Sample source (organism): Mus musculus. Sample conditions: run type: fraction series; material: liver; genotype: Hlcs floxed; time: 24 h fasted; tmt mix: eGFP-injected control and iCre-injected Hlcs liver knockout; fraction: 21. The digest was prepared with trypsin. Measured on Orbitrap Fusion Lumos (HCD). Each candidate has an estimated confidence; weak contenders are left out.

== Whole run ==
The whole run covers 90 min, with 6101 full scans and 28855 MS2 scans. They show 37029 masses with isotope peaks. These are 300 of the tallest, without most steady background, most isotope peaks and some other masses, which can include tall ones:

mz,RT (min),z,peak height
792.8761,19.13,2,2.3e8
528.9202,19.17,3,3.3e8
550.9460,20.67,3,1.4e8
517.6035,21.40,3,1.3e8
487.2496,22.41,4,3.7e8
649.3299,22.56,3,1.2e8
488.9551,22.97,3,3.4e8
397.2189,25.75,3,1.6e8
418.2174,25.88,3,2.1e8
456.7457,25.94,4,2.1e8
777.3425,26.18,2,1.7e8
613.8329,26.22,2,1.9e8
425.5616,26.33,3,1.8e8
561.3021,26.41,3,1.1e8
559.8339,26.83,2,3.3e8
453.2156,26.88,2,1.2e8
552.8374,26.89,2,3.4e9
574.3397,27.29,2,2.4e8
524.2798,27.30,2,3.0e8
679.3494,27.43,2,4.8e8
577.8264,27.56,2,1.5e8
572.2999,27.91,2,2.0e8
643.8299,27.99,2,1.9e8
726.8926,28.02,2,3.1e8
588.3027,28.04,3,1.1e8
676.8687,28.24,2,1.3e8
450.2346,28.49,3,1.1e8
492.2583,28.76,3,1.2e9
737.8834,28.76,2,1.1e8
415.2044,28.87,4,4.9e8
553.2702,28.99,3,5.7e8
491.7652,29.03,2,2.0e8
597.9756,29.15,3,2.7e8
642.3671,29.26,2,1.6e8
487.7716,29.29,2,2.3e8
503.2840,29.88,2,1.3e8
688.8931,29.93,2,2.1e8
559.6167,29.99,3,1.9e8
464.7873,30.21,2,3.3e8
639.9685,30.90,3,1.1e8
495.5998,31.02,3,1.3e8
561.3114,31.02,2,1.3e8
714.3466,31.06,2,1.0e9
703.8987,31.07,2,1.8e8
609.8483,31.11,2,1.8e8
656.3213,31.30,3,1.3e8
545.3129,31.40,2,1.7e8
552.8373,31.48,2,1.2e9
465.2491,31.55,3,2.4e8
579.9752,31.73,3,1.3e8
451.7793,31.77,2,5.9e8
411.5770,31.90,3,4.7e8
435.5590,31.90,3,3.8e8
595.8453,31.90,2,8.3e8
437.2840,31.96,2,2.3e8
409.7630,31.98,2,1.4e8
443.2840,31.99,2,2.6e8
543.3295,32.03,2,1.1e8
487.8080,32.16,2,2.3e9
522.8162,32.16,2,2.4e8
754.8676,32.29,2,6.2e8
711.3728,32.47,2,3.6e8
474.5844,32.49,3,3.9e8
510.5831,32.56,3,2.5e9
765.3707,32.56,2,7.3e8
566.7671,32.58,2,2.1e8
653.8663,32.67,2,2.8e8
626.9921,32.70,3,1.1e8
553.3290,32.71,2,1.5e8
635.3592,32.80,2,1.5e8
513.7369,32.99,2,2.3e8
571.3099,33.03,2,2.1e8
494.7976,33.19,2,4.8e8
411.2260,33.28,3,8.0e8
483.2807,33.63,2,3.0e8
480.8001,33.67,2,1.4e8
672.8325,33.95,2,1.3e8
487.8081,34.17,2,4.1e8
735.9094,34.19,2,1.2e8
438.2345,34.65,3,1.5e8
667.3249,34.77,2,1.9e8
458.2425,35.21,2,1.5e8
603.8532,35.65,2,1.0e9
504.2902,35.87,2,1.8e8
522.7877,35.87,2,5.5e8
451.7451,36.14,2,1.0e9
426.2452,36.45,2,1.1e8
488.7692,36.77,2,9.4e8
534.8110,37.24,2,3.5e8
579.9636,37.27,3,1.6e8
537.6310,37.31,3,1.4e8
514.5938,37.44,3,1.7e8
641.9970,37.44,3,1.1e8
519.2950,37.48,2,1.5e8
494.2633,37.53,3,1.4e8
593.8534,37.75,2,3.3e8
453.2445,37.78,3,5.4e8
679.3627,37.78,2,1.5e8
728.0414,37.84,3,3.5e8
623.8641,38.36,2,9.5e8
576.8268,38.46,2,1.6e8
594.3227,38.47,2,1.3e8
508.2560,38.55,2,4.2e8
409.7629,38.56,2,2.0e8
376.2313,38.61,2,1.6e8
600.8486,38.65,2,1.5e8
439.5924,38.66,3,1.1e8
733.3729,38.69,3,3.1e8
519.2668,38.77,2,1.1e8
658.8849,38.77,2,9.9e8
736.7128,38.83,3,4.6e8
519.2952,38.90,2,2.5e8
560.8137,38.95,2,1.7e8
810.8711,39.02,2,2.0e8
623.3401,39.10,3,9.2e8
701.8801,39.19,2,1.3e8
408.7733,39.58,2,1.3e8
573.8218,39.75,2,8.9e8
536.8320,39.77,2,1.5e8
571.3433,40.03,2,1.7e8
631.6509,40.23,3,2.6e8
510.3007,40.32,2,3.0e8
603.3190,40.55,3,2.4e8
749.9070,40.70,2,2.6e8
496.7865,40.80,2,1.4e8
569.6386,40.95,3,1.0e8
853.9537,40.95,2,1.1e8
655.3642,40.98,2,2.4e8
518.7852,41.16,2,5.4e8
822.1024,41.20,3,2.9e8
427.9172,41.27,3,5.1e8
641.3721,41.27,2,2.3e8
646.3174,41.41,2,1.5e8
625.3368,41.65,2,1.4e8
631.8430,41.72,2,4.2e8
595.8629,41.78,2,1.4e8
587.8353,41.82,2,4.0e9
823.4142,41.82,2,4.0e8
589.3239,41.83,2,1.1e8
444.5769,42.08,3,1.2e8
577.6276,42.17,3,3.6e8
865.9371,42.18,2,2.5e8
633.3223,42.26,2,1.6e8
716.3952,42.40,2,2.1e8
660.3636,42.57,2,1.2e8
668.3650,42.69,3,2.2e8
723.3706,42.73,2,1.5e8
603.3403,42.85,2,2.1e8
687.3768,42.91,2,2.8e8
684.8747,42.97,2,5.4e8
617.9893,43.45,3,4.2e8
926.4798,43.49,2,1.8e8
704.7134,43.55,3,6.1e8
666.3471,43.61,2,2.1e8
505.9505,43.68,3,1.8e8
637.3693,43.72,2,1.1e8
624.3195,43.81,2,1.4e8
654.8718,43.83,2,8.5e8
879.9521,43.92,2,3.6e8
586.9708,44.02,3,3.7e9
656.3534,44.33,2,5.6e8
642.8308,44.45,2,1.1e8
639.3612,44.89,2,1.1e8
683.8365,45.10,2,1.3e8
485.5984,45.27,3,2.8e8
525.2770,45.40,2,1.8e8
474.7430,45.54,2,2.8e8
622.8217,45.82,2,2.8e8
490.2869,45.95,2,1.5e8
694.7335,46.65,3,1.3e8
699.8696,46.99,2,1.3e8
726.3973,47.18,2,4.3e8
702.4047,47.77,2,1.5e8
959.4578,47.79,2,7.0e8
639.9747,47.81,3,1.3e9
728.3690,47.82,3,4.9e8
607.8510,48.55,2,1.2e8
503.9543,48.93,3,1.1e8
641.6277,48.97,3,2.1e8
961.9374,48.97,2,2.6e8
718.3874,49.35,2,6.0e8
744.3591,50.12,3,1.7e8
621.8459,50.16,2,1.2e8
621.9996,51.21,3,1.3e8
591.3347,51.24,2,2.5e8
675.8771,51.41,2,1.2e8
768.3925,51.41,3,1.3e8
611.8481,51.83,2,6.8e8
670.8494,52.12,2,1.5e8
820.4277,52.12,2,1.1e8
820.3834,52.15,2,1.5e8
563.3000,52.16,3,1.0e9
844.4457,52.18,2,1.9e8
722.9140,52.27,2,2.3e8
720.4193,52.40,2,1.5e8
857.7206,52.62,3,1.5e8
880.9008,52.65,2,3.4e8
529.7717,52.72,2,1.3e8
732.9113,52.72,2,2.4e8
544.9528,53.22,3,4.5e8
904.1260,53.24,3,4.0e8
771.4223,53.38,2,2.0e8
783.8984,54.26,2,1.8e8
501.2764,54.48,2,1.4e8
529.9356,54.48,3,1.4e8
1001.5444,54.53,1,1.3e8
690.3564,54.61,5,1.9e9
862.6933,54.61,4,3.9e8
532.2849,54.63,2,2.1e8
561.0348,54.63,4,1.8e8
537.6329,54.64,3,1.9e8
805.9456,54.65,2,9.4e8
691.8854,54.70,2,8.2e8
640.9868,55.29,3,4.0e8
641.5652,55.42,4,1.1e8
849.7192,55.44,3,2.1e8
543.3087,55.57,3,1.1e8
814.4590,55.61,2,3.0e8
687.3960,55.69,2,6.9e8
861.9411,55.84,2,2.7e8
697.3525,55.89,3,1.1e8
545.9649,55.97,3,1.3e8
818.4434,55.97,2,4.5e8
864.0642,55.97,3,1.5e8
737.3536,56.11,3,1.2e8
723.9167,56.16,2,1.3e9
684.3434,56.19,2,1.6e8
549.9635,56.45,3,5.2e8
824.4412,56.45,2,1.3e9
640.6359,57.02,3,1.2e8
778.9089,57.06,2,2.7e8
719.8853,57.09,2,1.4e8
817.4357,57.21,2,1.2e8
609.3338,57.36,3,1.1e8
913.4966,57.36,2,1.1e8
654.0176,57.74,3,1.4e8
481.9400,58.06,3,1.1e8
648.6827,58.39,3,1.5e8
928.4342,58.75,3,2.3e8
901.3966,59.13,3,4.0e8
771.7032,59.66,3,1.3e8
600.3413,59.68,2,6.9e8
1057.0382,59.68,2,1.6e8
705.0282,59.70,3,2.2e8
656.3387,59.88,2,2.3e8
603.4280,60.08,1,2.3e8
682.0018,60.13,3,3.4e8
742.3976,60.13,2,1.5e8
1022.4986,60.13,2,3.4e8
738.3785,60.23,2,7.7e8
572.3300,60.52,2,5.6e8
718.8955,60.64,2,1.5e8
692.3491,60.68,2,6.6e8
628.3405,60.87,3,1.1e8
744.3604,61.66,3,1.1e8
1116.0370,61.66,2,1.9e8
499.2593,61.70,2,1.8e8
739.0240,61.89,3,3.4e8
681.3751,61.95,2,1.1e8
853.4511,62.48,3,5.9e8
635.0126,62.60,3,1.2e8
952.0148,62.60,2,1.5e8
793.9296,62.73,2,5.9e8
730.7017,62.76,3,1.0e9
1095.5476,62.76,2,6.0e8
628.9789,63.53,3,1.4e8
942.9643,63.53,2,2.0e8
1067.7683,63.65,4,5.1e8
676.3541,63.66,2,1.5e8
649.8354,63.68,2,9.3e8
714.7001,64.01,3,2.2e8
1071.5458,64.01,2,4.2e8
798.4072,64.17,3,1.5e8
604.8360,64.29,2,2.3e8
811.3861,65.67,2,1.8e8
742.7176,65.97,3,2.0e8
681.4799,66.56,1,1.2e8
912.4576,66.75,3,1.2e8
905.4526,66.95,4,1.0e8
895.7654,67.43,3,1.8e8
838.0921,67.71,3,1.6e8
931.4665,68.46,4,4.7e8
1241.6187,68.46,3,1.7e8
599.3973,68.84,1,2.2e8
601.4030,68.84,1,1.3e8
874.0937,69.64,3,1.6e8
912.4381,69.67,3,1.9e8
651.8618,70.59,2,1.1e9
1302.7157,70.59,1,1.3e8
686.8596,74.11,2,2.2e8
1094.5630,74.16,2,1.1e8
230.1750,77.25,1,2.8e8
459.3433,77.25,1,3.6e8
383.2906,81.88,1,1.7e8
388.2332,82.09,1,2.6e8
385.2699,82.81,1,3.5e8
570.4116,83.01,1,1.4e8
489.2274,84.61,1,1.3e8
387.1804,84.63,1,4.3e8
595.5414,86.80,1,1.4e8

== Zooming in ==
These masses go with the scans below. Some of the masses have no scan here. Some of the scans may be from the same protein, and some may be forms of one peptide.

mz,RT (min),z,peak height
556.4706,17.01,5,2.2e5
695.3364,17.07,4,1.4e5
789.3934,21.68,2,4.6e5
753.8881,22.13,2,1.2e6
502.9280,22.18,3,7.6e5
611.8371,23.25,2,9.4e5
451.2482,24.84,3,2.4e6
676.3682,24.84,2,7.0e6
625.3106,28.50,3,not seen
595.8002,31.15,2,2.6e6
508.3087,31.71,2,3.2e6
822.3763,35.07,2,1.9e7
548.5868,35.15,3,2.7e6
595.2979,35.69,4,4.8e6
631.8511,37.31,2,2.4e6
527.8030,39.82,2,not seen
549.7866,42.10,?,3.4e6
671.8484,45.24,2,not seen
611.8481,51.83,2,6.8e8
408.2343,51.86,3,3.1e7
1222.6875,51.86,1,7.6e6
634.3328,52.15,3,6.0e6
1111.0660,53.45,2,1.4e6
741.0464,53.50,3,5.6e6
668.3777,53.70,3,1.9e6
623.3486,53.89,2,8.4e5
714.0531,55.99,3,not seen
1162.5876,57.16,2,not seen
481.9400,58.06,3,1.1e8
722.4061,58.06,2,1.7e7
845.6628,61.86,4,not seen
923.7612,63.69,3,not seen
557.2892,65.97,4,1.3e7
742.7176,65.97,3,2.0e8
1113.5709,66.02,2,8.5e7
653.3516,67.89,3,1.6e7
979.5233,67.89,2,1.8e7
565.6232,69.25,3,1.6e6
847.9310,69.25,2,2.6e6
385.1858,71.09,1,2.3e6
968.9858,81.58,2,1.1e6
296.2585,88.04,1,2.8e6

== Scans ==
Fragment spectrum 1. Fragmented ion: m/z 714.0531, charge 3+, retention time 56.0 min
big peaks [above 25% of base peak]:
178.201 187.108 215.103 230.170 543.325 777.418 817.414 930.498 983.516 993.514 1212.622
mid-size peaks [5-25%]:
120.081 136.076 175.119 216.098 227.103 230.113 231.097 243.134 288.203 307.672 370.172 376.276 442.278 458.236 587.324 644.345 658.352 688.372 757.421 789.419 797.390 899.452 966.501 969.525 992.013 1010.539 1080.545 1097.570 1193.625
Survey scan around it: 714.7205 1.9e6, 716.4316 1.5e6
Labelled peaks: 983.516 (b16^2), 817.414 (b5), 930.498 (b6), 993.514 (y9-NH3), 230.170 (whole tag), 777.418 (y14^2), 587.324 (b3), 175.119 (y1), 1080.545 (y10-NH3), 458.236 (y4), 243.134 (EI internal), 789.419 (a5), 688.372 (b4), 797.390 (y7-NH3), 1010.539 (y9), 1097.570 (y10), 899.452 (y16^2), 231.097 (TE internal), 307.672 (y5^2), 1193.625 (y11-NH3)
Proposed peptide: (tmt)-IEDTEIISPVAERPGER - almost certain

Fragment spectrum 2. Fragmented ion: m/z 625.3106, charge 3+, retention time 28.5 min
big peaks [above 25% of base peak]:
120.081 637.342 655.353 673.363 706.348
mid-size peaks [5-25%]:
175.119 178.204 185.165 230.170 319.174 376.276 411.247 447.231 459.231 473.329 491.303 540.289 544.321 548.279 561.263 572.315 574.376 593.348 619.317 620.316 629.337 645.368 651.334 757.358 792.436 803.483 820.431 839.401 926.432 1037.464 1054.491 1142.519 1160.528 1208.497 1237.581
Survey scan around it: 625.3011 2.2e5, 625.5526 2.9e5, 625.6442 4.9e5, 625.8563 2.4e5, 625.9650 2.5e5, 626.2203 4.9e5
Labelled peaks: 637.342 (y5), 120.081 (imm F), 673.363 (b6), 655.353 (b6-H2O), 926.432 (y8), 792.436 (a7), 572.315 (b5), 820.431 (b7), 411.247 (y3), 645.368 (a6), 175.119 (y1), 459.231 (b4), 544.321 (a5), 319.174 (y5^2), 540.289 (y4), 839.401 (y7), 1237.581 (b11), 620.316 (y5-NH3), 1037.464 (y9-NH3), 1054.491 (y9)
Proposed peptide: RQSSLTFQSSDPEHVR - almost certain

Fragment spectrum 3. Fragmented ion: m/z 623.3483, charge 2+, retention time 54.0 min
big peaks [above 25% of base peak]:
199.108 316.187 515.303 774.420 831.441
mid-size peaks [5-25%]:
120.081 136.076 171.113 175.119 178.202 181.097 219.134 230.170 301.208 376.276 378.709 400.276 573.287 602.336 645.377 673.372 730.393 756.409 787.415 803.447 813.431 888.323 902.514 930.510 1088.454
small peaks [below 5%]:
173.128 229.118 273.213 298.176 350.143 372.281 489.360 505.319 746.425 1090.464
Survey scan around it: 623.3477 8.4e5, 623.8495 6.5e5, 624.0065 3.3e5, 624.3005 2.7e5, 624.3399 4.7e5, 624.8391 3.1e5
Labelled peaks: 831.441 (b7), 316.187 (y3), 515.303 (b3), 199.108 (PT internal), 774.420 (b6), 673.372 (b5), 902.514 (a8), 602.336 (b4), 813.431 (b7-H2O), 171.113 (PT-CO internal), 219.134 (y2), 230.170 (whole tag), 930.510 (b8), 301.208 (b1), 645.377 (a5), 400.276 (b2), 803.447 (a7), 756.409 (b6-H2O), 181.097 (PT-H2O internal), 298.176 (y3-H2O), 746.425 (a6), 273.213 (a1), 372.281 (a2)
Proposed peptide: (tmt)-AVN(deam)SATGVPTV - almost certain

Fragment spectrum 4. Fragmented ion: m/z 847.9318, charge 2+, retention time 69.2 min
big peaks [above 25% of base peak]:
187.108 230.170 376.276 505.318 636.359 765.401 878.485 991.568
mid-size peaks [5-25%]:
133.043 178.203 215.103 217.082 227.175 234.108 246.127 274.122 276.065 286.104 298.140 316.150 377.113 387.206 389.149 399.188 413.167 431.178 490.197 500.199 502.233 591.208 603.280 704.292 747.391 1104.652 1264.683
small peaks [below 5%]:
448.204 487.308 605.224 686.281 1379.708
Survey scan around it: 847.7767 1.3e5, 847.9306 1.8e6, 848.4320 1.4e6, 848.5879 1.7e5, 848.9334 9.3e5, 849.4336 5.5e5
Labelled peaks: 765.401 (y4), 878.485 (y5), 636.359 (y3), 991.568 (y6), 376.276 (y1), 505.318 (y2), 230.170 (whole tag), 187.108 (a2), 377.113 (TDC(cam) internal), 215.103 (b2), 747.391 (y4-H2O), 389.149 (DC(cam)L internal), 1104.652 (y7), 298.140 (b3-H2O), 276.065 (DC(cam) internal), 246.127 (C(cam)L-CO internal), 274.122 (C(cam)L internal), 387.206 (C(cam)LL internal), 316.150 (b3), 133.043 (imm C(cam)), 704.292 (b6), 490.197 (TDC(cam)L internal), 217.082 (TD internal), 431.178 (b4), 413.167 (b4-H2O), 591.208 (b5), 502.233 (DC(cam)LL internal), 1264.683 (y8), 227.175 (LL internal), 1379.708 (y9), 686.281 (b6-H2O), 487.308 (y2-H2O)
Proposed peptide: DVTDC(cam)LLIEMEK(tmt) - almost certain

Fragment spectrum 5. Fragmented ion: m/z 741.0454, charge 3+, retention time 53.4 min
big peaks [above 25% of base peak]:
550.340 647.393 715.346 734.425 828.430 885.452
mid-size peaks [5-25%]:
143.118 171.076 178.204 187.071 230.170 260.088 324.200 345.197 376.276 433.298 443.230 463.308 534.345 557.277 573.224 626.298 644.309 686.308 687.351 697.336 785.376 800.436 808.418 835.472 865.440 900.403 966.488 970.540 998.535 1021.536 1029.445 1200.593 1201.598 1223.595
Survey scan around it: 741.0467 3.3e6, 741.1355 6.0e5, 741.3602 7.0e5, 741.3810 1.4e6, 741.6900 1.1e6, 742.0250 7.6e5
Labelled peaks: 647.393 (y4), 885.452 (b7), 715.346 (b5), 828.430 (b6), 550.340 (y3), 734.425 (y5), 376.276 (y1), 835.472 (y6), 230.170 (whole tag), 345.197 (b1), 463.308 (y2), 998.535 (b8), 557.277 (b3), 644.309 (b4), 687.351 (a5), 324.200 (y4^2), 697.336 (b5-H2O), 970.540 (a8), 800.436 (a6), 626.298 (b4-H2O), 187.071 (GE internal), 1223.595 (y10), 1021.536 (y8), 1200.593 (b10), 260.088 (SDG internal)
Proposed peptide: (tmt)-DPDSALGISDGETSPSSK(tmt) - almost certain

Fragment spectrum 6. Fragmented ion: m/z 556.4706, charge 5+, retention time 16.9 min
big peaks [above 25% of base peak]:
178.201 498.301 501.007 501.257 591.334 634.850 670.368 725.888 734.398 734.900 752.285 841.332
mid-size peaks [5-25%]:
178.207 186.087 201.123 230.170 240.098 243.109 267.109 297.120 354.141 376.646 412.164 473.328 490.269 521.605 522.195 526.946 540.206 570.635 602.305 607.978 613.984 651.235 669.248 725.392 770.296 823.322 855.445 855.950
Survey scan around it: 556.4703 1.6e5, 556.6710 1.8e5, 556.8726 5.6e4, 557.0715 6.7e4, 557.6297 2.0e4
Labelled peaks: 634.850 (y9^2), 670.368 (y10^2), 841.332 (b8), 752.285 (b7-H2O), 591.334 (y8^2), 734.900 (y11^2 13C), 734.398 (y11^2), 498.301 (y6^2), 725.888 (y11-NH3^2), 669.248 (b6), 770.296 (b7), 267.109 (b2), 376.646 (b7-H2O^2), 823.322 (b8-H2O), 243.109 (GGQ internal), 540.206 (b5), 412.164 (b8-H2O^2), 855.950 (y14^2 13C), 186.087 (GQ internal), 473.328 (y2), 570.635 (y14^3), 230.170 (whole tag), 651.235 (b6-H2O), 855.445 (y14^2), 725.392 (y11-H2O^2), 522.195 (b5-H2O)
Proposed peptide: HEEGSETAVEGGQQASGEHQTRPK(tmt) - almost certain

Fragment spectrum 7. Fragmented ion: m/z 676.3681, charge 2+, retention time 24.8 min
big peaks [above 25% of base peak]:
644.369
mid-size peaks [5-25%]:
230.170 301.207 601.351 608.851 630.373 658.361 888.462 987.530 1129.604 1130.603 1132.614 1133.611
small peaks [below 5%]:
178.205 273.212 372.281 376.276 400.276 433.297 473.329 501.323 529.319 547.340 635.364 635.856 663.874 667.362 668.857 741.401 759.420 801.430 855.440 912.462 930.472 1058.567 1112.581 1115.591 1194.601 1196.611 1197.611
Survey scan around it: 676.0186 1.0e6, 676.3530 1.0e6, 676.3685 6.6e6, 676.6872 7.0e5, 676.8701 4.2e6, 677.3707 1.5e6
Labelled peaks: 644.369 (precursor-CH4SO^2), 230.170 (whole tag), 301.207 (b1), 888.462 (y6-CH4SO), 987.530 (y7-CH4SO), 658.361 (b4), 529.319 (b3), 400.276 (b2), 759.420 (y5-CH4SO), 547.340 (y3), 433.297 (y2), 372.281 (a2), 273.212 (a1), 376.276 (y1), 741.401 (b5-CH4SO), 855.440 (b6-CH4SO), 501.323 (a3), 667.362 (precursor-H2O^2), 912.462 (b7-CH4SO)
Proposed peptide: (tmt)-AVEEM(ox)NGK(tmt) - highly likely

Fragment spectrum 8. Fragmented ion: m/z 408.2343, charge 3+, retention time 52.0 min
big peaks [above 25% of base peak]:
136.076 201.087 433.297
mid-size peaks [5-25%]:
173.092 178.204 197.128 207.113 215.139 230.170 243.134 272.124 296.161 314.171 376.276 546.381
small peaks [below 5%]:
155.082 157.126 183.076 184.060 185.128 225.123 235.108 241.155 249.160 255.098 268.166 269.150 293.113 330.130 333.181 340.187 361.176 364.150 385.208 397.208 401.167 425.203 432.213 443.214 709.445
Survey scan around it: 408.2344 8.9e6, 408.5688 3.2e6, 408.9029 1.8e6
Labelled peaks: 433.297 (y2), 136.076 (imm Y), 201.087 (AE internal), 546.381 (y3), 272.124 (AEA internal), 376.276 (y1), 215.139 (a2), 230.170 (whole tag), 296.161 (b3-H2O), 173.092 (AE-CO internal), 314.171 (b3), 207.113 (AY-CO internal), 243.134 (b2), 425.203 (b4-H2O), 443.214 (b4), 235.108 (AY internal), 364.150 (EAY internal), 185.128 (IA internal), 225.123 (b2-H2O), 709.445 (y4), 385.208 (IAEA internal), 183.076 (AE-H2O internal)
Proposed peptide: EIAEAYLGK(tmt) - almost certain

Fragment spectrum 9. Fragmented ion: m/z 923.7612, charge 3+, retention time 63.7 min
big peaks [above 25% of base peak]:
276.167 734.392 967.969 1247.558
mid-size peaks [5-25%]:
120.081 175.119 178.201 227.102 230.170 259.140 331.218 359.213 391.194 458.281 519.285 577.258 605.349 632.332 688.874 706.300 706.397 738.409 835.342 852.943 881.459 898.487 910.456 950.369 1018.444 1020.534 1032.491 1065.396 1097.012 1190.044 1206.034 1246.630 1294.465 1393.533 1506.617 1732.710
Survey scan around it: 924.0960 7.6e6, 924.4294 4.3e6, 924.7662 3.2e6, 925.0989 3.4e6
Labelled peaks: 276.167 (y2), 967.969 (b14^2), 734.392 (b4), 1247.558 (b19^2), 910.456 (b13^2), 835.342 (y7), 852.943 (b12^2), 1020.534 (b6-NH3), 359.213 (b1), 950.369 (y8), 1065.396 (y9), 391.194 (y3), 605.349 (b3), 458.281 (b2), 1032.491 (b15^2), 1097.012 (b16^2), 230.170 (whole tag), 1190.044 (b18^2), 1018.444 (y17^2), 175.119 (y1), 1732.710 (y15), 1294.465 (y11), 632.332 (b8^2), 1393.533 (y12), 577.258 (y5), 881.459 (b5), 1246.630 (b8-NH3), 227.102 (PE internal), 120.081 (imm F), 259.140 (y2-NH3), 331.218 (a1), 688.874 (b9^2), 519.285 (b6^2), 738.409 (b10^2), 1506.617 (y13), 706.300 (y6), 1206.034 (y20^2), 706.397 (a4)
Proposed peptide: (tmt)-EVFEFRPELVNDDDEEADDTR - almost certain

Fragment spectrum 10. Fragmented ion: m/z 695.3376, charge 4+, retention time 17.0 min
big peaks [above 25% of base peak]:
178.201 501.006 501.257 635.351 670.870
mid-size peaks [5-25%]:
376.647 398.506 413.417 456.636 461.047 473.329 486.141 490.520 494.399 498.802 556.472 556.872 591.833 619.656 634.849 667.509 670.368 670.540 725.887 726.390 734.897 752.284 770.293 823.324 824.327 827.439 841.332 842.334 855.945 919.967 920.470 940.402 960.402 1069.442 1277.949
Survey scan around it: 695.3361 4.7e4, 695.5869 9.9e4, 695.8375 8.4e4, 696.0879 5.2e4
Same neutral mass as scan 6, in a different charge state and at about the same time. Recurring here: scan 6's b7, b8, y2, y9^2 and y10^2.
Labelled peaks: 635.351 (y9^2 13C), 634.849 (y9^2), 670.368 (y10^2), 842.334 (b8 13C), 841.332 (b8), 752.284 (b7-H2O), 920.470 (y15^2 13C), 473.329 (y2), 726.390 (y11-NH3^2 13C), 725.887 (y11-NH3^2), 940.402 (b9), 1069.442 (b10), 824.327 (b8-H2O 13C), 823.324 (b8-H2O), 919.967 (y15^2), 770.293 (b7), 376.647 (b7-H2O^2)
Proposed peptide: HEEGSETAVEGGQQASGEHQTRPK(tmt) - highly likely

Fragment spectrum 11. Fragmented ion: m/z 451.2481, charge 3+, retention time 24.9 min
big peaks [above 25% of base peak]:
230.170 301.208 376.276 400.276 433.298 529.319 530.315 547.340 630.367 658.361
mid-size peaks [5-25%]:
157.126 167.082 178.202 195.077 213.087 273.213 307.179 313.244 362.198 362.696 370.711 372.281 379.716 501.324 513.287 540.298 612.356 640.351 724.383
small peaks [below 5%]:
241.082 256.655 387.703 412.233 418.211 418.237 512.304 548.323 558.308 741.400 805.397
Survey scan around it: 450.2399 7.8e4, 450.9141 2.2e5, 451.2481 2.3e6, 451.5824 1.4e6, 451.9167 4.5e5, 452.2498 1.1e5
The same neutral mass as scan 7, in a different charge state and at about the same time. The peaks in common include that scan's b1, b2, b3, b4, y1, y2 and y3.
Labelled peaks: 400.276 (b2), 529.319 (b3), 658.361 (b4), 433.298 (y2), 301.208 (b1), 547.340 (y3), 530.315 (y3-NH3), 230.170 (whole tag), 376.276 (y1), 630.367 (a4), 372.281 (a2), 501.324 (a3), 640.351 (b4-H2O), 273.213 (a1), 805.397 (b5), 741.400 (b5-CH4SO)
Proposed peptide: (tmt)-AVEEM(ox)NGK(tmt) - almost certain

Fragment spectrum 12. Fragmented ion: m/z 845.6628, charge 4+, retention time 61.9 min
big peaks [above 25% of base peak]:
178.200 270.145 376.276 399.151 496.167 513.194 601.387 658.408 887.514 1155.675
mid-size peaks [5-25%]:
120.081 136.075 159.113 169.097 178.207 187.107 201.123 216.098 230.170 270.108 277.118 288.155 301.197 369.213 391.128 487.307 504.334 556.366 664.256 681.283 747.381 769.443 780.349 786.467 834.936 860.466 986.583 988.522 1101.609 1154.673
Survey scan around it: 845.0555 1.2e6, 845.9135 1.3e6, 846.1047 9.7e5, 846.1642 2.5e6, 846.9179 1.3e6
Labelled peaks: 658.408 (y4), 376.276 (y1), 887.514 (y6), 601.387 (y3), 513.194 (PGDEN internal), 399.151 (PGDE internal), 1155.675 (y9 13C), 270.145 (b3-H2O), 230.170 (whole tag), 1154.673 (y9), 120.081 (imm F), 270.108 (PGD internal), 159.113 (a2), 504.334 (y2), 786.467 (y5), 369.213 (b4-H2O), 216.098 (SQ internal), 288.155 (b3), 201.123 (VT internal), 986.583 (y7), 187.107 (b2), 277.118 (EF internal), 769.443 (y5-NH3), 301.197 (y3^2), 169.097 (b2-H2O), 391.128 (TC(cam)E internal), 487.307 (y2-NH3)
Proposed peptide: SVTVTC(cam)EFFESQAQVPGDENPAVTQGPQK(tmt) - highly likely

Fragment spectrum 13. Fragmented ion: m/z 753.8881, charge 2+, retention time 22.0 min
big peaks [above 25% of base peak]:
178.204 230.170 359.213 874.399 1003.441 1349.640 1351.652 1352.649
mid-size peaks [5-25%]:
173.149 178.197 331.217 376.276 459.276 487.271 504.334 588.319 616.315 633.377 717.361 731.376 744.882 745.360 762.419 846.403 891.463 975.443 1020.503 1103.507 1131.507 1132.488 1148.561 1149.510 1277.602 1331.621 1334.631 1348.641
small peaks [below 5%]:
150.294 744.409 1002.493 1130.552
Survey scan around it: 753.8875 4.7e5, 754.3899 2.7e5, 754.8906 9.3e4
Labelled peaks: 230.170 (whole tag), 1003.441 (b6), 359.213 (b1), 874.399 (b5), 745.360 (b4), 1148.561 (y7), 744.882 (precursor-H2O^2), 504.334 (y2), 376.276 (y1), 1020.503 (y6), 633.377 (y3), 762.419 (y4), 891.463 (y5), 487.271 (b2), 1131.507 (b7), 616.315 (b3), 331.217 (a1), 588.319 (a3), 975.443 (a6), 459.276 (a2), 717.361 (a4), 1103.507 (a7), 846.403 (a5), 744.409 (y4-H2O), 1002.493 (y6-H2O), 1130.552 (y7-H2O)
Proposed peptide: (tmt)-EQEEEEQK(tmt) - almost certain

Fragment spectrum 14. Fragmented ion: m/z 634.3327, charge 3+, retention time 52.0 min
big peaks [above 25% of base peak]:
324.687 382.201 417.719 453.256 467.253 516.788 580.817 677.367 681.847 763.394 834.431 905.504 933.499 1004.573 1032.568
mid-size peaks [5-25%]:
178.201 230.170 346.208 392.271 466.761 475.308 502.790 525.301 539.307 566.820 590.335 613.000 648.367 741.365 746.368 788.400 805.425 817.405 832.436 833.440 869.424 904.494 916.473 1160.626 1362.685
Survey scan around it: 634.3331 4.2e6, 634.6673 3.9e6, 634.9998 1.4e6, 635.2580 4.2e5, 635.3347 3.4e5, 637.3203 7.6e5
Labelled peaks: 382.201 (b4^2), 933.499 (b6), 467.253 (b6^2), 763.394 (b4), 834.431 (b5), 417.719 (b5^2), 905.504 (a6), 516.788 (b7^2), 1032.568 (b7), 681.847 (b10^2), 324.687 (b3^2), 1004.573 (a7), 580.817 (b8^2), 817.405 (b5-NH3), 746.368 (b4-NH3), 916.473 (b6-NH3), 741.365 (y4), 648.367 (b3), 1362.685 (b10), 1160.626 (b8), 539.307 (y2), 230.170 (whole tag), 869.424 (y5)
Proposed peptide: (tmt)-RFDDAVVQSDM(diox)K(tmt) - highly likely

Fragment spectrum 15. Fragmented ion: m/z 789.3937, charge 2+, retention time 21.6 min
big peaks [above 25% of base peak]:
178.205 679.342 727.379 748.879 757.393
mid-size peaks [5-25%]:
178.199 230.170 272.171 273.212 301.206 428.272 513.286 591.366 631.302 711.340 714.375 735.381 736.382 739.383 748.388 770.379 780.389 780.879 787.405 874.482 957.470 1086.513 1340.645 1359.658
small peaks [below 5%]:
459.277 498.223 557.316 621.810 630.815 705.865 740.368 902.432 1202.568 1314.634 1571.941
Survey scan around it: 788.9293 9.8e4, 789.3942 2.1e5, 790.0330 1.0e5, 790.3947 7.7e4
Labelled peaks: 757.393 (precursor-CH4SO^2), 727.379 (b5-CH4SO), 230.170 (whole tag), 787.405 (y6), 957.470 (b7-CH4SO), 780.879 (precursor-NH3^2), 513.286 (b3-CH4SO), 272.171 (y2), 301.206 (b1), 273.212 (a1), 1086.513 (b8-CH4SO), 428.272 (y3), 780.389 (precursor-H2O^2), 770.379 (y6-NH3), 902.432 (y7), 557.316 (y4)
Proposed peptide: (tmt)-AM(ox)EVDTEERPR - highly likely

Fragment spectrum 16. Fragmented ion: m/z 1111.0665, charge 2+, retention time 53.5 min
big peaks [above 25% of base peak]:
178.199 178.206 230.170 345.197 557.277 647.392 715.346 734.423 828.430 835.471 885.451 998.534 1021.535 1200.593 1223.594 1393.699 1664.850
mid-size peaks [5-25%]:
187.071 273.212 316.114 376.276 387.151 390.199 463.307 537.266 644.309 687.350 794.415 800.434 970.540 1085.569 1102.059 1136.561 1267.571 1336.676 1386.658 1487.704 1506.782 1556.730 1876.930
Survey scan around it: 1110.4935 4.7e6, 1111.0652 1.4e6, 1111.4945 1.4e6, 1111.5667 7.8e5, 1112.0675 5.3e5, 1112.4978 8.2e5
Same neutral mass as scan 5, at another charge and at about the same time. Shared peaks include that scan's b10, y1, y2, y4, y5, y6, y8 and y10.
Labelled peaks: 345.197 (b1), 647.392 (y4), 1021.535 (y8), 557.277 (b3), 715.346 (b5), 885.451 (b7), 230.170 (whole tag), 1200.593 (b10), 1223.594 (y10), 1393.699 (y12), 828.430 (b6), 734.423 (y5), 835.471 (y6), 998.534 (b8), 1664.850 (y15), 644.309 (b4), 1876.930 (y17), 376.276 (y1), 687.350 (a5), 463.307 (y2), 1506.782 (y13), 800.434 (a6), 1136.561 (y9), 187.071 (GE internal), 1386.658 (b12), 1102.059 (precursor-H2O^2), 970.540 (a8), 1336.676 (y11), 1487.704 (b13), 1556.730 (b14-H2O), 1085.569 (b9)
Proposed peptide: (tmt)-DPDSALGISDGETSPSSK(tmt) - almost certain

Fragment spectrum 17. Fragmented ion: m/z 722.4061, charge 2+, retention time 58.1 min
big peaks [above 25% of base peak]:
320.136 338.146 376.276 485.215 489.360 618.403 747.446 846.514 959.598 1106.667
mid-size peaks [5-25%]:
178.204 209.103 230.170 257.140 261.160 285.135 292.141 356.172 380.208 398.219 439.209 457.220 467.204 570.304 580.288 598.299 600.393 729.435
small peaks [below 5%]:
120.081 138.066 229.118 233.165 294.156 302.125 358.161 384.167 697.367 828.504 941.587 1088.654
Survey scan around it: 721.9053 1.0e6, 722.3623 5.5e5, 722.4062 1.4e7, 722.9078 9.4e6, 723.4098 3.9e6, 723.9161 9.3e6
Labelled peaks: 338.146 (b3), 846.514 (y5), 959.598 (y6), 747.446 (y4), 1106.667 (y7), 320.136 (b3-H2O), 376.276 (y1), 489.360 (y2), 618.403 (y3), 485.215 (b4), 230.170 (whole tag), 285.135 (HF internal), 467.204 (b4-H2O), 257.140 (HF-CO internal), 457.220 (a4), 598.299 (b5), 729.435 (y4-H2O), 209.103 (AH internal), 570.304 (a5), 356.172 (AHF internal), 580.288 (b5-H2O), 398.219 (HFL internal), 600.393 (y3-H2O), 261.160 (FL internal), 697.367 (b6), 233.165 (FL-CO internal), 941.587 (y6-H2O), 358.161 (VEE internal), 229.118 (VE internal), 828.504 (y5-H2O), 120.081 (imm F), 1088.654 (y7-H2O)
Proposed peptide: EAHFLVEELK(tmt) - almost certain

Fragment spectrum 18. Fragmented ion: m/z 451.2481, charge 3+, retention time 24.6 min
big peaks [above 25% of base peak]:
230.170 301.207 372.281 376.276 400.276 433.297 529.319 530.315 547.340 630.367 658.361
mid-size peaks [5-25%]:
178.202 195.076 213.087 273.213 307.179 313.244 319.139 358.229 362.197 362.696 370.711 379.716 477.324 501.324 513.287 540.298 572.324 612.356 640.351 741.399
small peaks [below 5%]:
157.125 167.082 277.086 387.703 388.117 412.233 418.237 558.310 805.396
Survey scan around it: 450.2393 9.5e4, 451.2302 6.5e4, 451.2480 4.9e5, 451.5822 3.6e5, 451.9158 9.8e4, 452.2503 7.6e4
The same precursor as scan 11 and at about the same time. The peaks in common include that scan's b1, b2, b3, b4, b5, y1, y2 and y3.
Labelled peaks: 400.276 (b2), 529.319 (b3), 433.297 (y2), 301.207 (b1), 658.361 (b4), 230.170 (whole tag), 547.340 (y3), 530.315 (y3-NH3), 376.276 (y1), 372.281 (a2), 630.367 (a4), 501.324 (a3), 273.213 (a1), 640.351 (b4-H2O), 741.399 (b5-CH4SO), 805.396 (b5), 277.086 (EM(ox) internal)
Proposed peptide: (tmt)-AVEEM(ox)NGK(tmt) - almost certain

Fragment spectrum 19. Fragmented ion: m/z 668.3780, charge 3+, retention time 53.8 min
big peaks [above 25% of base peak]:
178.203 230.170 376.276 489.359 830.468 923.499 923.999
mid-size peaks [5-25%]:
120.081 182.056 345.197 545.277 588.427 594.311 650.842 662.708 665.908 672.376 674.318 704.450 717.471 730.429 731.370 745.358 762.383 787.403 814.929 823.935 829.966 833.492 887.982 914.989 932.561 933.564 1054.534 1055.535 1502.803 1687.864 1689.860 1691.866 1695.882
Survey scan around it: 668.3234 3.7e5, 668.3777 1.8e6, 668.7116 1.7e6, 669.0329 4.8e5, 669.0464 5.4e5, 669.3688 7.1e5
Labelled peaks: 376.276 (y1), 230.170 (whole tag), 489.359 (y2), 833.492 (y5), 704.450 (y4), 745.358 (b5), 674.318 (b4), 345.197 (b1), 545.277 (b3), 1055.535 (b7-NH3 13C), 933.564 (y6 13C), 829.966 (y12^2), 932.561 (y6), 662.708 (precursor-NH3^3), 1054.534 (b7-NH3)
Proposed peptide: (tmt)-DAEEAK(ac)RVESQLK(tmt) - highly likely

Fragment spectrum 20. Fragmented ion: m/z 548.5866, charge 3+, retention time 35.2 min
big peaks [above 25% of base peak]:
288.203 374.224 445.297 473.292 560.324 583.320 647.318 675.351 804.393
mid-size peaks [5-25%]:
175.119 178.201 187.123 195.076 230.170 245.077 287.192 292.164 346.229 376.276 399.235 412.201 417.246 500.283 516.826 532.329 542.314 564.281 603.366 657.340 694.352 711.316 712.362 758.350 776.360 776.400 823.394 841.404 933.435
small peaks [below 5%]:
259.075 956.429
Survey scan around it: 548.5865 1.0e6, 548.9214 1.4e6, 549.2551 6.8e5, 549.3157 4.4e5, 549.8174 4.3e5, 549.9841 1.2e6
Labelled peaks: 675.351 (b5), 374.224 (b2), 473.292 (b3), 804.393 (b6), 560.324 (b4), 288.203 (y2), 647.318 (y5-CH4SO), 445.297 (a3), 500.283 (y4-CH4SO), 175.119 (y1), 417.246 (y3), 542.314 (b4-H2O), 564.281 (y4), 933.435 (b7), 776.360 (y6-CH4SO), 346.229 (a2), 776.400 (a6), 657.340 (b5-H2O), 711.316 (y5), 230.170 (whole tag), 399.235 (y3-H2O), 532.329 (a4), 287.192 (b1), 245.077 (DE internal)
Proposed peptide: (tmt)-GSVSDEEM(ox)M(ox)ELR - almost certain

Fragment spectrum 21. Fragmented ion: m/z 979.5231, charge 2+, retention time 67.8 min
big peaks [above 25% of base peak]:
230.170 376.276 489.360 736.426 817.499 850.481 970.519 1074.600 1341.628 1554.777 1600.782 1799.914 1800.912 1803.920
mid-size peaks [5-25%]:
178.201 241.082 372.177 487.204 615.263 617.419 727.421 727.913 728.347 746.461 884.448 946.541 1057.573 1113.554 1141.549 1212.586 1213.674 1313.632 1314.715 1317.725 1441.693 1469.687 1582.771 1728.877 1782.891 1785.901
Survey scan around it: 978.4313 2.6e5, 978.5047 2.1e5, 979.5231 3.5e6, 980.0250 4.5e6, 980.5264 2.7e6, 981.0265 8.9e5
Labelled peaks: 736.426 (y10^2), 376.276 (y1), 230.170 (whole tag), 1341.628 (b11), 817.499 (y5), 1554.777 (a13), 970.519 (precursor-H2O^2), 1074.600 (y7), 850.481 (y12^2), 489.360 (y2), 1141.549 (b9), 617.419 (y3), 1213.674 (y8-NH3), 241.082 (b2-H2O), 372.177 (b3), 946.541 (y6), 884.448 (b7), 1469.687 (b12), 487.204 (b4), 746.461 (y4), 1313.632 (a11), 1582.771 (b13), 1113.554 (a9), 1057.573 (y7-NH3), 1441.693 (a12), 727.913 (y10-NH3^2), 727.421 (y10-H2O^2), 728.347 (b6), 1212.586 (b10), 615.263 (b5)
Proposed peptide: (ac)-SELDQLRQEAEQLK(tmt) - almost certain

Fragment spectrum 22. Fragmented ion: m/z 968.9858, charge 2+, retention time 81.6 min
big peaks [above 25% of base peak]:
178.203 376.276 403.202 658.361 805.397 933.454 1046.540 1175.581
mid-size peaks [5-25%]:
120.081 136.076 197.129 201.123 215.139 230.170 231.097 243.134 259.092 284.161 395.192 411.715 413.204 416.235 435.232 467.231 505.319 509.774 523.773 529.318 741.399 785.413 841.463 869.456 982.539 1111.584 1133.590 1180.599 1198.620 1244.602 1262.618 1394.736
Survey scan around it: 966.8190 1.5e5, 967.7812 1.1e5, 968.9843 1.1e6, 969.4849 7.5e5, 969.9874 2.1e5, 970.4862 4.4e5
Labelled peaks: 933.454 (b6), 658.361 (b4), 1046.540 (b7), 1175.581 (b8), 805.397 (b5), 230.170 (whole tag), 869.456 (b6-CH4SO), 1111.584 (b8-CH4SO), 1244.602 (b9-H2O), 982.539 (b7-CH4SO), 529.318 (b3), 416.235 (b2), 1198.620 (b9-CH4SO), 741.399 (b5-CH4SO), 1262.618 (b9)
Proposed peptide: (tmt)-ADLEM(ox)QIESLTEELA - almost certain

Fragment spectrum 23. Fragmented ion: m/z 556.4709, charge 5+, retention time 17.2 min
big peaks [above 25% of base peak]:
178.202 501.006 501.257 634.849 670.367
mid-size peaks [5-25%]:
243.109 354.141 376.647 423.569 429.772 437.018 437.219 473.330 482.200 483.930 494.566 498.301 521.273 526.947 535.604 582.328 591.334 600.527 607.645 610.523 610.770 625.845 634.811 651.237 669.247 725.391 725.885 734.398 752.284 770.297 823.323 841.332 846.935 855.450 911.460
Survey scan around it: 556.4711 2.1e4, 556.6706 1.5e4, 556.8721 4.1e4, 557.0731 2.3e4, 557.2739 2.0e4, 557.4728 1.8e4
Same precursor as scan 6 and at about the same time. Recurring here: that scan's b8, y2, y6^2, y8^2, y9^2, y10^2, y11^2 and y14^2.
Labelled peaks: 634.849 (y9^2), 670.367 (y10^2), 841.332 (b8), 725.885 (y11-NH3^2), 752.284 (b7-H2O), 591.334 (y8^2), 734.398 (y11^2), 243.109 (GGQ internal), 823.323 (b8-H2O), 376.647 (b7-H2O^2), 669.247 (b6), 770.297 (b7), 498.301 (y6^2), 423.569 (y9^3), 725.391 (y11-H2O^2), 651.237 (b6-H2O), 429.772 (y5^2), 855.450 (y14^2), 846.935 (y14-NH3^2), 911.460 (y15-NH3^2), 582.328 (y8-H2O^2), 625.845 (y9-H2O^2), 473.330 (y2)
Proposed peptide: HEEGSETAVEGGQQASGEHQTRPK(tmt) - highly likely

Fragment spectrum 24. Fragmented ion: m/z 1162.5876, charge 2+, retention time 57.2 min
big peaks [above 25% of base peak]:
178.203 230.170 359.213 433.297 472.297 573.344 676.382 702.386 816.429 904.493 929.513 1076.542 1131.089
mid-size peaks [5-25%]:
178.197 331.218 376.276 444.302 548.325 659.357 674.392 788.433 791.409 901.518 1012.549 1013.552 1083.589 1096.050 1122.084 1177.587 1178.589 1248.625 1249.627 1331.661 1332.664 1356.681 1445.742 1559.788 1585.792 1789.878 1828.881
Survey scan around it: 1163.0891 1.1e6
Labelled peaks: 433.297 (y2), 816.429 (b5), 359.213 (b1), 230.170 (whole tag), 676.382 (y4), 472.297 (b2), 929.513 (b6), 702.386 (b4), 573.344 (b3), 1076.542 (b7), 904.493 (y6), 1013.552 (b7-CH4SO 13C), 331.218 (a1), 1178.589 (y9 13C), 1249.627 (b9 13C), 1248.625 (b9), 376.276 (y1), 1012.549 (b7-CH4SO), 788.433 (a5), 548.325 (y3), 791.409 (y5), 1331.661 (y11-CH4SO), 1177.587 (y9), 444.302 (a2), 901.518 (a6), 1356.681 (b11-CH4SO), 674.392 (a4), 659.357 (y4-NH3), 1083.589 (b8-CH4SO)
Proposed peptide: (tmt)-EITENLM(ox)ATGDLDQDGK(tmt) - almost certain

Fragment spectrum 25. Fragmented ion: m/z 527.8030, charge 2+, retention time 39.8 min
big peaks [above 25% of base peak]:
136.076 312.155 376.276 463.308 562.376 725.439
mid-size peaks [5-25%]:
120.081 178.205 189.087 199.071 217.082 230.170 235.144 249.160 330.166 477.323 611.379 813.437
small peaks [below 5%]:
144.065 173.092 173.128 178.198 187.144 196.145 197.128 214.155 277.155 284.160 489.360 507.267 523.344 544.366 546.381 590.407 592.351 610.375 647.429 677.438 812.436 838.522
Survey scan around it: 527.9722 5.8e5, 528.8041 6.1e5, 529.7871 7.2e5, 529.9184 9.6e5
Labelled peaks: 463.308 (y2), 562.376 (y3), 725.439 (y4), 312.155 (b3-H2O), 376.276 (y1), 136.076 (imm Y), 230.170 (whole tag), 199.071 (b2-H2O), 217.082 (b2), 249.160 (LY-CO internal), 330.166 (b3), 189.087 (a2), 277.155 (LY internal), 838.522 (y5), 544.366 (y3-H2O)
Proposed peptide: DTLYVSK(tmt) - almost certain

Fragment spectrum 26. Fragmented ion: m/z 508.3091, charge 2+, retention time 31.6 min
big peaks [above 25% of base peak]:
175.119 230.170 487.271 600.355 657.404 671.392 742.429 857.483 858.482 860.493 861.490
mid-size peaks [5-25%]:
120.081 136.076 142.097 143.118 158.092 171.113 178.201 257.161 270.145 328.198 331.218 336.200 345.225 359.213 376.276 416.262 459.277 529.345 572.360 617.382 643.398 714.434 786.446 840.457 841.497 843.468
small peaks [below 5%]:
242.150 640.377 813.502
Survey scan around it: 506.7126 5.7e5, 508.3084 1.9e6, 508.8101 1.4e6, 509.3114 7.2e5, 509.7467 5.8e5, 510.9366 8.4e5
Labelled peaks: 742.429 (b5), 671.392 (b4), 175.119 (y1), 600.355 (b3), 487.271 (b2), 230.170 (whole tag), 657.404 (y6), 359.213 (b1), 572.360 (a3), 158.092 (y1-NH3), 257.161 (y2-NH3), 331.218 (a1), 841.497 (b6), 529.345 (y5), 714.434 (a5), 416.262 (y4), 171.113 (AV internal), 328.198 (y3-NH3), 143.118 (AV-CO internal), 643.398 (a4), 459.277 (a2), 345.225 (y3), 813.502 (a6), 242.150 (QL internal), 640.377 (y6-NH3)
Proposed peptide: (tmt)-EQLAAVR - almost certain

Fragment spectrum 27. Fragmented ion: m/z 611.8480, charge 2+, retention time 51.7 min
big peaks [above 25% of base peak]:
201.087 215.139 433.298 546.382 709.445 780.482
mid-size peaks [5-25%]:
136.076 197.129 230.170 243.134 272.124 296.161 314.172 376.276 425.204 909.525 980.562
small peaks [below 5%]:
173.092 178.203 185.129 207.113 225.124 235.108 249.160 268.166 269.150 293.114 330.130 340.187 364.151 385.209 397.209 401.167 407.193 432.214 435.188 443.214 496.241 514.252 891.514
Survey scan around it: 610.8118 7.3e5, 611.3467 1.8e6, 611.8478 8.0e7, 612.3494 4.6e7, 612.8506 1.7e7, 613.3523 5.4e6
Same neutral mass as scan 8, in a different charge state and at about the same time. The peaks in common include scan 8's b2, b3, b4, y1, y2, y3 and y4.
Labelled peaks: 433.298 (y2), 546.382 (y3), 709.445 (y4), 780.482 (y5), 215.139 (a2), 201.087 (AE internal), 272.124 (AEA internal), 980.562 (y7), 376.276 (y1), 909.525 (y6), 243.134 (b2), 296.161 (b3-H2O), 230.170 (whole tag), 314.172 (b3), 425.204 (b4-H2O), 136.076 (imm Y), 173.092 (AE-CO internal), 225.124 (b2-H2O), 207.113 (AY-CO internal), 443.214 (b4), 235.108 (AY internal), 891.514 (y6-H2O), 364.151 (EAY internal), 496.241 (b5-H2O), 435.188 (AEAY internal), 514.252 (b5), 385.209 (IAEA internal), 185.129 (IA internal)
Proposed peptide: EIAEAYLGK(tmt) - almost certain

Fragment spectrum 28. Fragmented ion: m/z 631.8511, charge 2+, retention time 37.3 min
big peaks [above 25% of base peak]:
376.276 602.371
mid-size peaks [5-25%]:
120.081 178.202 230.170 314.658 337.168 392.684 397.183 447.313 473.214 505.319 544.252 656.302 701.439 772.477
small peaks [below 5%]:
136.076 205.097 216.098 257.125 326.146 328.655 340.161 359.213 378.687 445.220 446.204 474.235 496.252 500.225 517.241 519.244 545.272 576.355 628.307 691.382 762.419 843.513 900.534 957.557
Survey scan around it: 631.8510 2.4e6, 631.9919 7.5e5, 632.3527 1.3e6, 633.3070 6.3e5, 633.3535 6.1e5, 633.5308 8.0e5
Labelled peaks: 602.371 (y3), 376.276 (y1), 701.439 (y4), 230.170 (whole tag), 772.477 (y5), 544.252 (b7-H2O), 120.081 (imm F), 505.319 (y2), 473.214 (b6-H2O), 257.125 (GGAA internal), 205.097 (b2), 957.557 (y8), 843.513 (y6), 900.534 (y7), 216.098 (GTG internal)
Proposed peptide: FGTGGAAVPEK(tmt) - almost certain

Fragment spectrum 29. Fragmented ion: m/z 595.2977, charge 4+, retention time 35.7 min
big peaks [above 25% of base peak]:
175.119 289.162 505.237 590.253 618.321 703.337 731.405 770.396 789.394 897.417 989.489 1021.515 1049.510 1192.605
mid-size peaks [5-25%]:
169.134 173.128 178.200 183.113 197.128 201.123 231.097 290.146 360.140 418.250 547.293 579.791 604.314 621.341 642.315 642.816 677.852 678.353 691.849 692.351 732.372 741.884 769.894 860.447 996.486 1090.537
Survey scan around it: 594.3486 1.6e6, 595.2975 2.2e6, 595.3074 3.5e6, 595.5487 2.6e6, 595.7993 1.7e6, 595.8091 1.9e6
Labelled peaks: 590.253 (y5), 703.337 (y6), 789.394 (b6), 1049.510 (b8), 175.119 (y1), 770.396 (b13^2 13C), 897.417 (y8), 1021.515 (a8), 1192.605 (y11), 547.293 (b3), 604.314 (b4), 996.486 (y9), 732.372 (b5), 169.134 (PV-CO internal), 769.894 (b13^2), 692.351 (b11^2 13C), 290.146 (y2), 197.128 (PV internal), 691.849 (b11^2), 231.097 (TE internal), 418.250 (b2), 642.816 (b10^2 13C), 642.315 (b10^2)
Proposed peptide: (tmt)-STEGQGPYHPVVGHIGNEDR - almost certain

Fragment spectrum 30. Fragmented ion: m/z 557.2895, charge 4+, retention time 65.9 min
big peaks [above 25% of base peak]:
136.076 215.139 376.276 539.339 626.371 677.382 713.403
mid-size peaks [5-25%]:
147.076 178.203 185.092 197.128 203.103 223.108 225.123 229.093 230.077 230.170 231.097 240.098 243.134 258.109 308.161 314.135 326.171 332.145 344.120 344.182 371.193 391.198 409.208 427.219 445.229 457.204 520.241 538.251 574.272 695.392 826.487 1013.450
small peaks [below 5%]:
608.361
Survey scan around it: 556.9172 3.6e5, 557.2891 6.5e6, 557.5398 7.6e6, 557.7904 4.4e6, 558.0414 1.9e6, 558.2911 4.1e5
Labelled peaks: 376.276 (y1), 626.371 (y3), 713.403 (y4), 539.339 (y2), 215.139 (a2), 136.076 (imm Y), 240.098 (EQ-H2O internal), 826.487 (y5), 230.170 (whole tag), 243.134 (b2), 326.171 (b3-H2O), 258.109 (EQ internal), 185.092 (TT-H2O internal), 225.123 (b2-H2O), 427.219 (b4-H2O), 314.135 (TTE-H2O internal), 231.097 (TE internal), 695.392 (y4-H2O), 574.272 (b5), 230.077 (DN internal), 203.103 (TT internal), 371.193 (IEQ internal), 457.204 (IDNN internal), 344.120 (DNN internal), 1013.450 (b9-NH3), 344.182 (b3), 229.093 (NN internal), 332.145 (TTE internal), 445.229 (b4), 608.361 (y3-H2O)
Proposed peptide: ELTTEIDNNIEQISSYK(tmt) - almost certain

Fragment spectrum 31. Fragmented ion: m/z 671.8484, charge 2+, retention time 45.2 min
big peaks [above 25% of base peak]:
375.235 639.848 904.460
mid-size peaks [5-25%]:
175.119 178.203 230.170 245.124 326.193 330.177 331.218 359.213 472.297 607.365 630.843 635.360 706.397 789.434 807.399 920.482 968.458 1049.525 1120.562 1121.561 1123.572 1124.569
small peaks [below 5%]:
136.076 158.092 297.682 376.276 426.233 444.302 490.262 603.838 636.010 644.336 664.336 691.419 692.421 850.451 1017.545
Labelled peaks: 639.848 (precursor-CH4SO^2), 904.460 (b6-CH4SO), 375.235 (y3), 359.213 (b1), 635.360 (b3), 706.397 (b4), 230.170 (whole tag), 920.482 (y8-CH4SO), 175.119 (y1), 472.297 (b2), 607.365 (a3), 807.399 (y7-CH4SO), 245.124 (y2-NH3), 331.218 (a1), 789.434 (b5-CH4SO), 968.458 (b6), 1017.545 (b7-CH4SO), 444.302 (a2), 644.336 (y6-CH4SO), 490.262 (y4), 158.092 (y1-NH3), 136.076 (imm Y)
Proposed peptide: (tmt)-ELYAM(ox)DISR - almost certain

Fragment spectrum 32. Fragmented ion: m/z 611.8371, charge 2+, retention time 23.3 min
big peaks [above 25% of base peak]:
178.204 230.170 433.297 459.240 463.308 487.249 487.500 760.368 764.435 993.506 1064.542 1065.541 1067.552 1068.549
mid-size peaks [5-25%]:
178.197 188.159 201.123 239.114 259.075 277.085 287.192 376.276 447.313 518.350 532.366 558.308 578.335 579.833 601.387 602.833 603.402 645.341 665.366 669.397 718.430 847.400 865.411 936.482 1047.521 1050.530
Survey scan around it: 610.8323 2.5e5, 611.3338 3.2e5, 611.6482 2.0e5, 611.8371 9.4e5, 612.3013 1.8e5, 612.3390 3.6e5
Labelled peaks: 463.308 (y2), 760.368 (b6), 459.240 (b3), 230.170 (whole tag), 764.435 (y5), 376.276 (y1), 558.308 (b4), 665.366 (y4), 602.833 (precursor-H2O^2), 578.335 (y3), 936.482 (y7), 847.400 (b7), 287.192 (b1), 645.341 (b5)
Proposed peptide: (tmt)-GGDVSDSK(tmt) - almost certain

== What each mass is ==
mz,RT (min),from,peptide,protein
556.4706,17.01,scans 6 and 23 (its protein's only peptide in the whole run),HEEGSETAVEGGQQASGEHQTRPK(tmt),Arhgap6 (rests on one peptide)
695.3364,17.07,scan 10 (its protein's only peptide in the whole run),HEEGSETAVEGGQQASGEHQTRPK(tmt),Arhgap6 (rests on one peptide)
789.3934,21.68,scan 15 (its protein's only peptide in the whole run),(tmt)-AM(ox)EVDTEERPR,Nop16 (rests on one peptide)
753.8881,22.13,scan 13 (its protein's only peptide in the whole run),(tmt)-EQEEEEQK(tmt),Pnn (rests on one peptide)
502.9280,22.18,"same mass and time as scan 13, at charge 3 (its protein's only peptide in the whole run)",(tmt)-EQEEEEQK(tmt),Pnn (rests on one peptide)
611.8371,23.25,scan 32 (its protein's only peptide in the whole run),(tmt)-GGDVSDSK(tmt),Nfkb2 (rests on one peptide)
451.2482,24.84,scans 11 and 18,(tmt)-AVEEM(ox)NGK(tmt),a variant or close relative of Pabpc1
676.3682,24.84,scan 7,(tmt)-AVEEM(ox)NGK(tmt),a variant or close relative of Pabpc1
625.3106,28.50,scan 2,RQSSLTFQSSDPEHVR,Cobll1
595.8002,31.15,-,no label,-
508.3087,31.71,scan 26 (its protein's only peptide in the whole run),(tmt)-EQLAAVR,Ubxn1 (rests on one peptide)
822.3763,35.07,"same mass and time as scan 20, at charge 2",(tmt)-GSVSDEEM(ox)M(ox)ELR,Lcp1
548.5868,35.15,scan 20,(tmt)-GSVSDEEM(ox)M(ox)ELR,Lcp1
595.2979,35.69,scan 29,(tmt)-STEGQGPYHPVVGHIGNEDR,Cobll1
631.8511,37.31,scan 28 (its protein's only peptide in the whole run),FGTGGAAVPEK(tmt),Eloa (rests on one peptide)
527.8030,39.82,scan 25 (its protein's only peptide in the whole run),DTLYVSK(tmt),Dennd5a (or a close relative) (rests on one peptide)
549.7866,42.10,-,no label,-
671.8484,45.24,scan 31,(tmt)-ELYAM(ox)DISR,Cobll1
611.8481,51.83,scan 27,EIAEAYLGK(tmt),Hspa8
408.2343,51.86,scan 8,EIAEAYLGK(tmt),Hspa8
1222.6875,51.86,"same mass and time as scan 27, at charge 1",EIAEAYLGK(tmt),Hspa8
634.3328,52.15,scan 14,(tmt)-RFDDAVVQSDM(diox)K(tmt),Hspa8
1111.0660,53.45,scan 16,(tmt)-DPDSALGISDGETSPSSK(tmt),Cobll1
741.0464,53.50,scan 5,(tmt)-DPDSALGISDGETSPSSK(tmt),Cobll1
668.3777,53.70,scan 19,(tmt)-DAEEAK(ac)RVESQLK(tmt),Got2
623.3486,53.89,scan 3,(tmt)-AVN(deam)SATGVPTV,Pabpc1
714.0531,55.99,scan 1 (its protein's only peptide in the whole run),(tmt)-IEDTEIISPVAERPGER,Lifr (rests on one peptide)
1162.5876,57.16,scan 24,(tmt)-EITENLM(ox)ATGDLDQDGK(tmt),Lcp1
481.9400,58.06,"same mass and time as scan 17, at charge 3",EAHFLVEELK(tmt),Cyp2e1
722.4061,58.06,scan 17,EAHFLVEELK(tmt),Cyp2e1
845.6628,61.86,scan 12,SVTVTC(cam)EFFESQAQVPGDENPAVTQGPQK(tmt),Fetub
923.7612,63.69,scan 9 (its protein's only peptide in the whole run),(tmt)-EVFEFRPELVNDDDEEADDTR,Zc3h15 (rests on one peptide)
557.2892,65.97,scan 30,ELTTEIDNNIEQISSYK(tmt),"KRT10 of Homo sapiens (or a close relative), a contaminant"
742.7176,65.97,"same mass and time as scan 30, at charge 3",ELTTEIDNNIEQISSYK(tmt),"KRT10 of Homo sapiens (or a close relative), a contaminant"
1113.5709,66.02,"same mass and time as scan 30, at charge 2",ELTTEIDNNIEQISSYK(tmt),"KRT10 of Homo sapiens (or a close relative), a contaminant"
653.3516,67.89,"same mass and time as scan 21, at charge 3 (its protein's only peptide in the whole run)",(ac)-SELDQLRQEAEQLK(tmt),Gnb1 (rests on one peptide)
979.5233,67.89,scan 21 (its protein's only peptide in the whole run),(ac)-SELDQLRQEAEQLK(tmt),Gnb1 (rests on one peptide)
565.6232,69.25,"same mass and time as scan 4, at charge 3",DVTDC(cam)LLIEMEK(tmt),Cyp2e1
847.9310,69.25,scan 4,DVTDC(cam)LLIEMEK(tmt),Cyp2e1
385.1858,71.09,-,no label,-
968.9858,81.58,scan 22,(tmt)-ADLEM(ox)QIESLTEELA,"KRT10 of Homo sapiens (or a close relative), a contaminant"
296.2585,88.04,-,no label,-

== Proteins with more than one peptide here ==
- Scans 2, 5, 16, 29 and 31: 4 peptides of Cordon-bleu protein-like 1 (Cobll1, Q3UMF0). These scans cover residues 256-264, 538-555, 563-582 and 1212-1227 of its 1273 residues.
- Scans 3, 7, 11 and 18: 2 peptides of Polyadenylate-binding protein 1 (Pabpc1, P29341) or of its close relatives.
- Scans 4 and 17: 2 peptides of Cytochrome P450 2E1 (Cyp2e1, Q05421). These scans cover residues 150-159 and 264-275 of its 493 residues.
- Scans 8, 14 and 27: 2 peptides of Heat shock cognate 71 kDa protein (Hspa8, P63017). These scans cover residues 77-88 and 129-137 of its 646 residues.
- Scans 20 and 24: 2 peptides of Plastin-2 (Lcp1, Q61233). These scans cover residues 4-15 and 52-68 of its 627 residues.
- Scans 22 and 30: 2 peptides of Keratin, type I cytoskeletal 10 (KRT10, P13645, Homo sapiens), a common contaminant. These scans cover residues 267-281 and 346-362 of its 584 residues.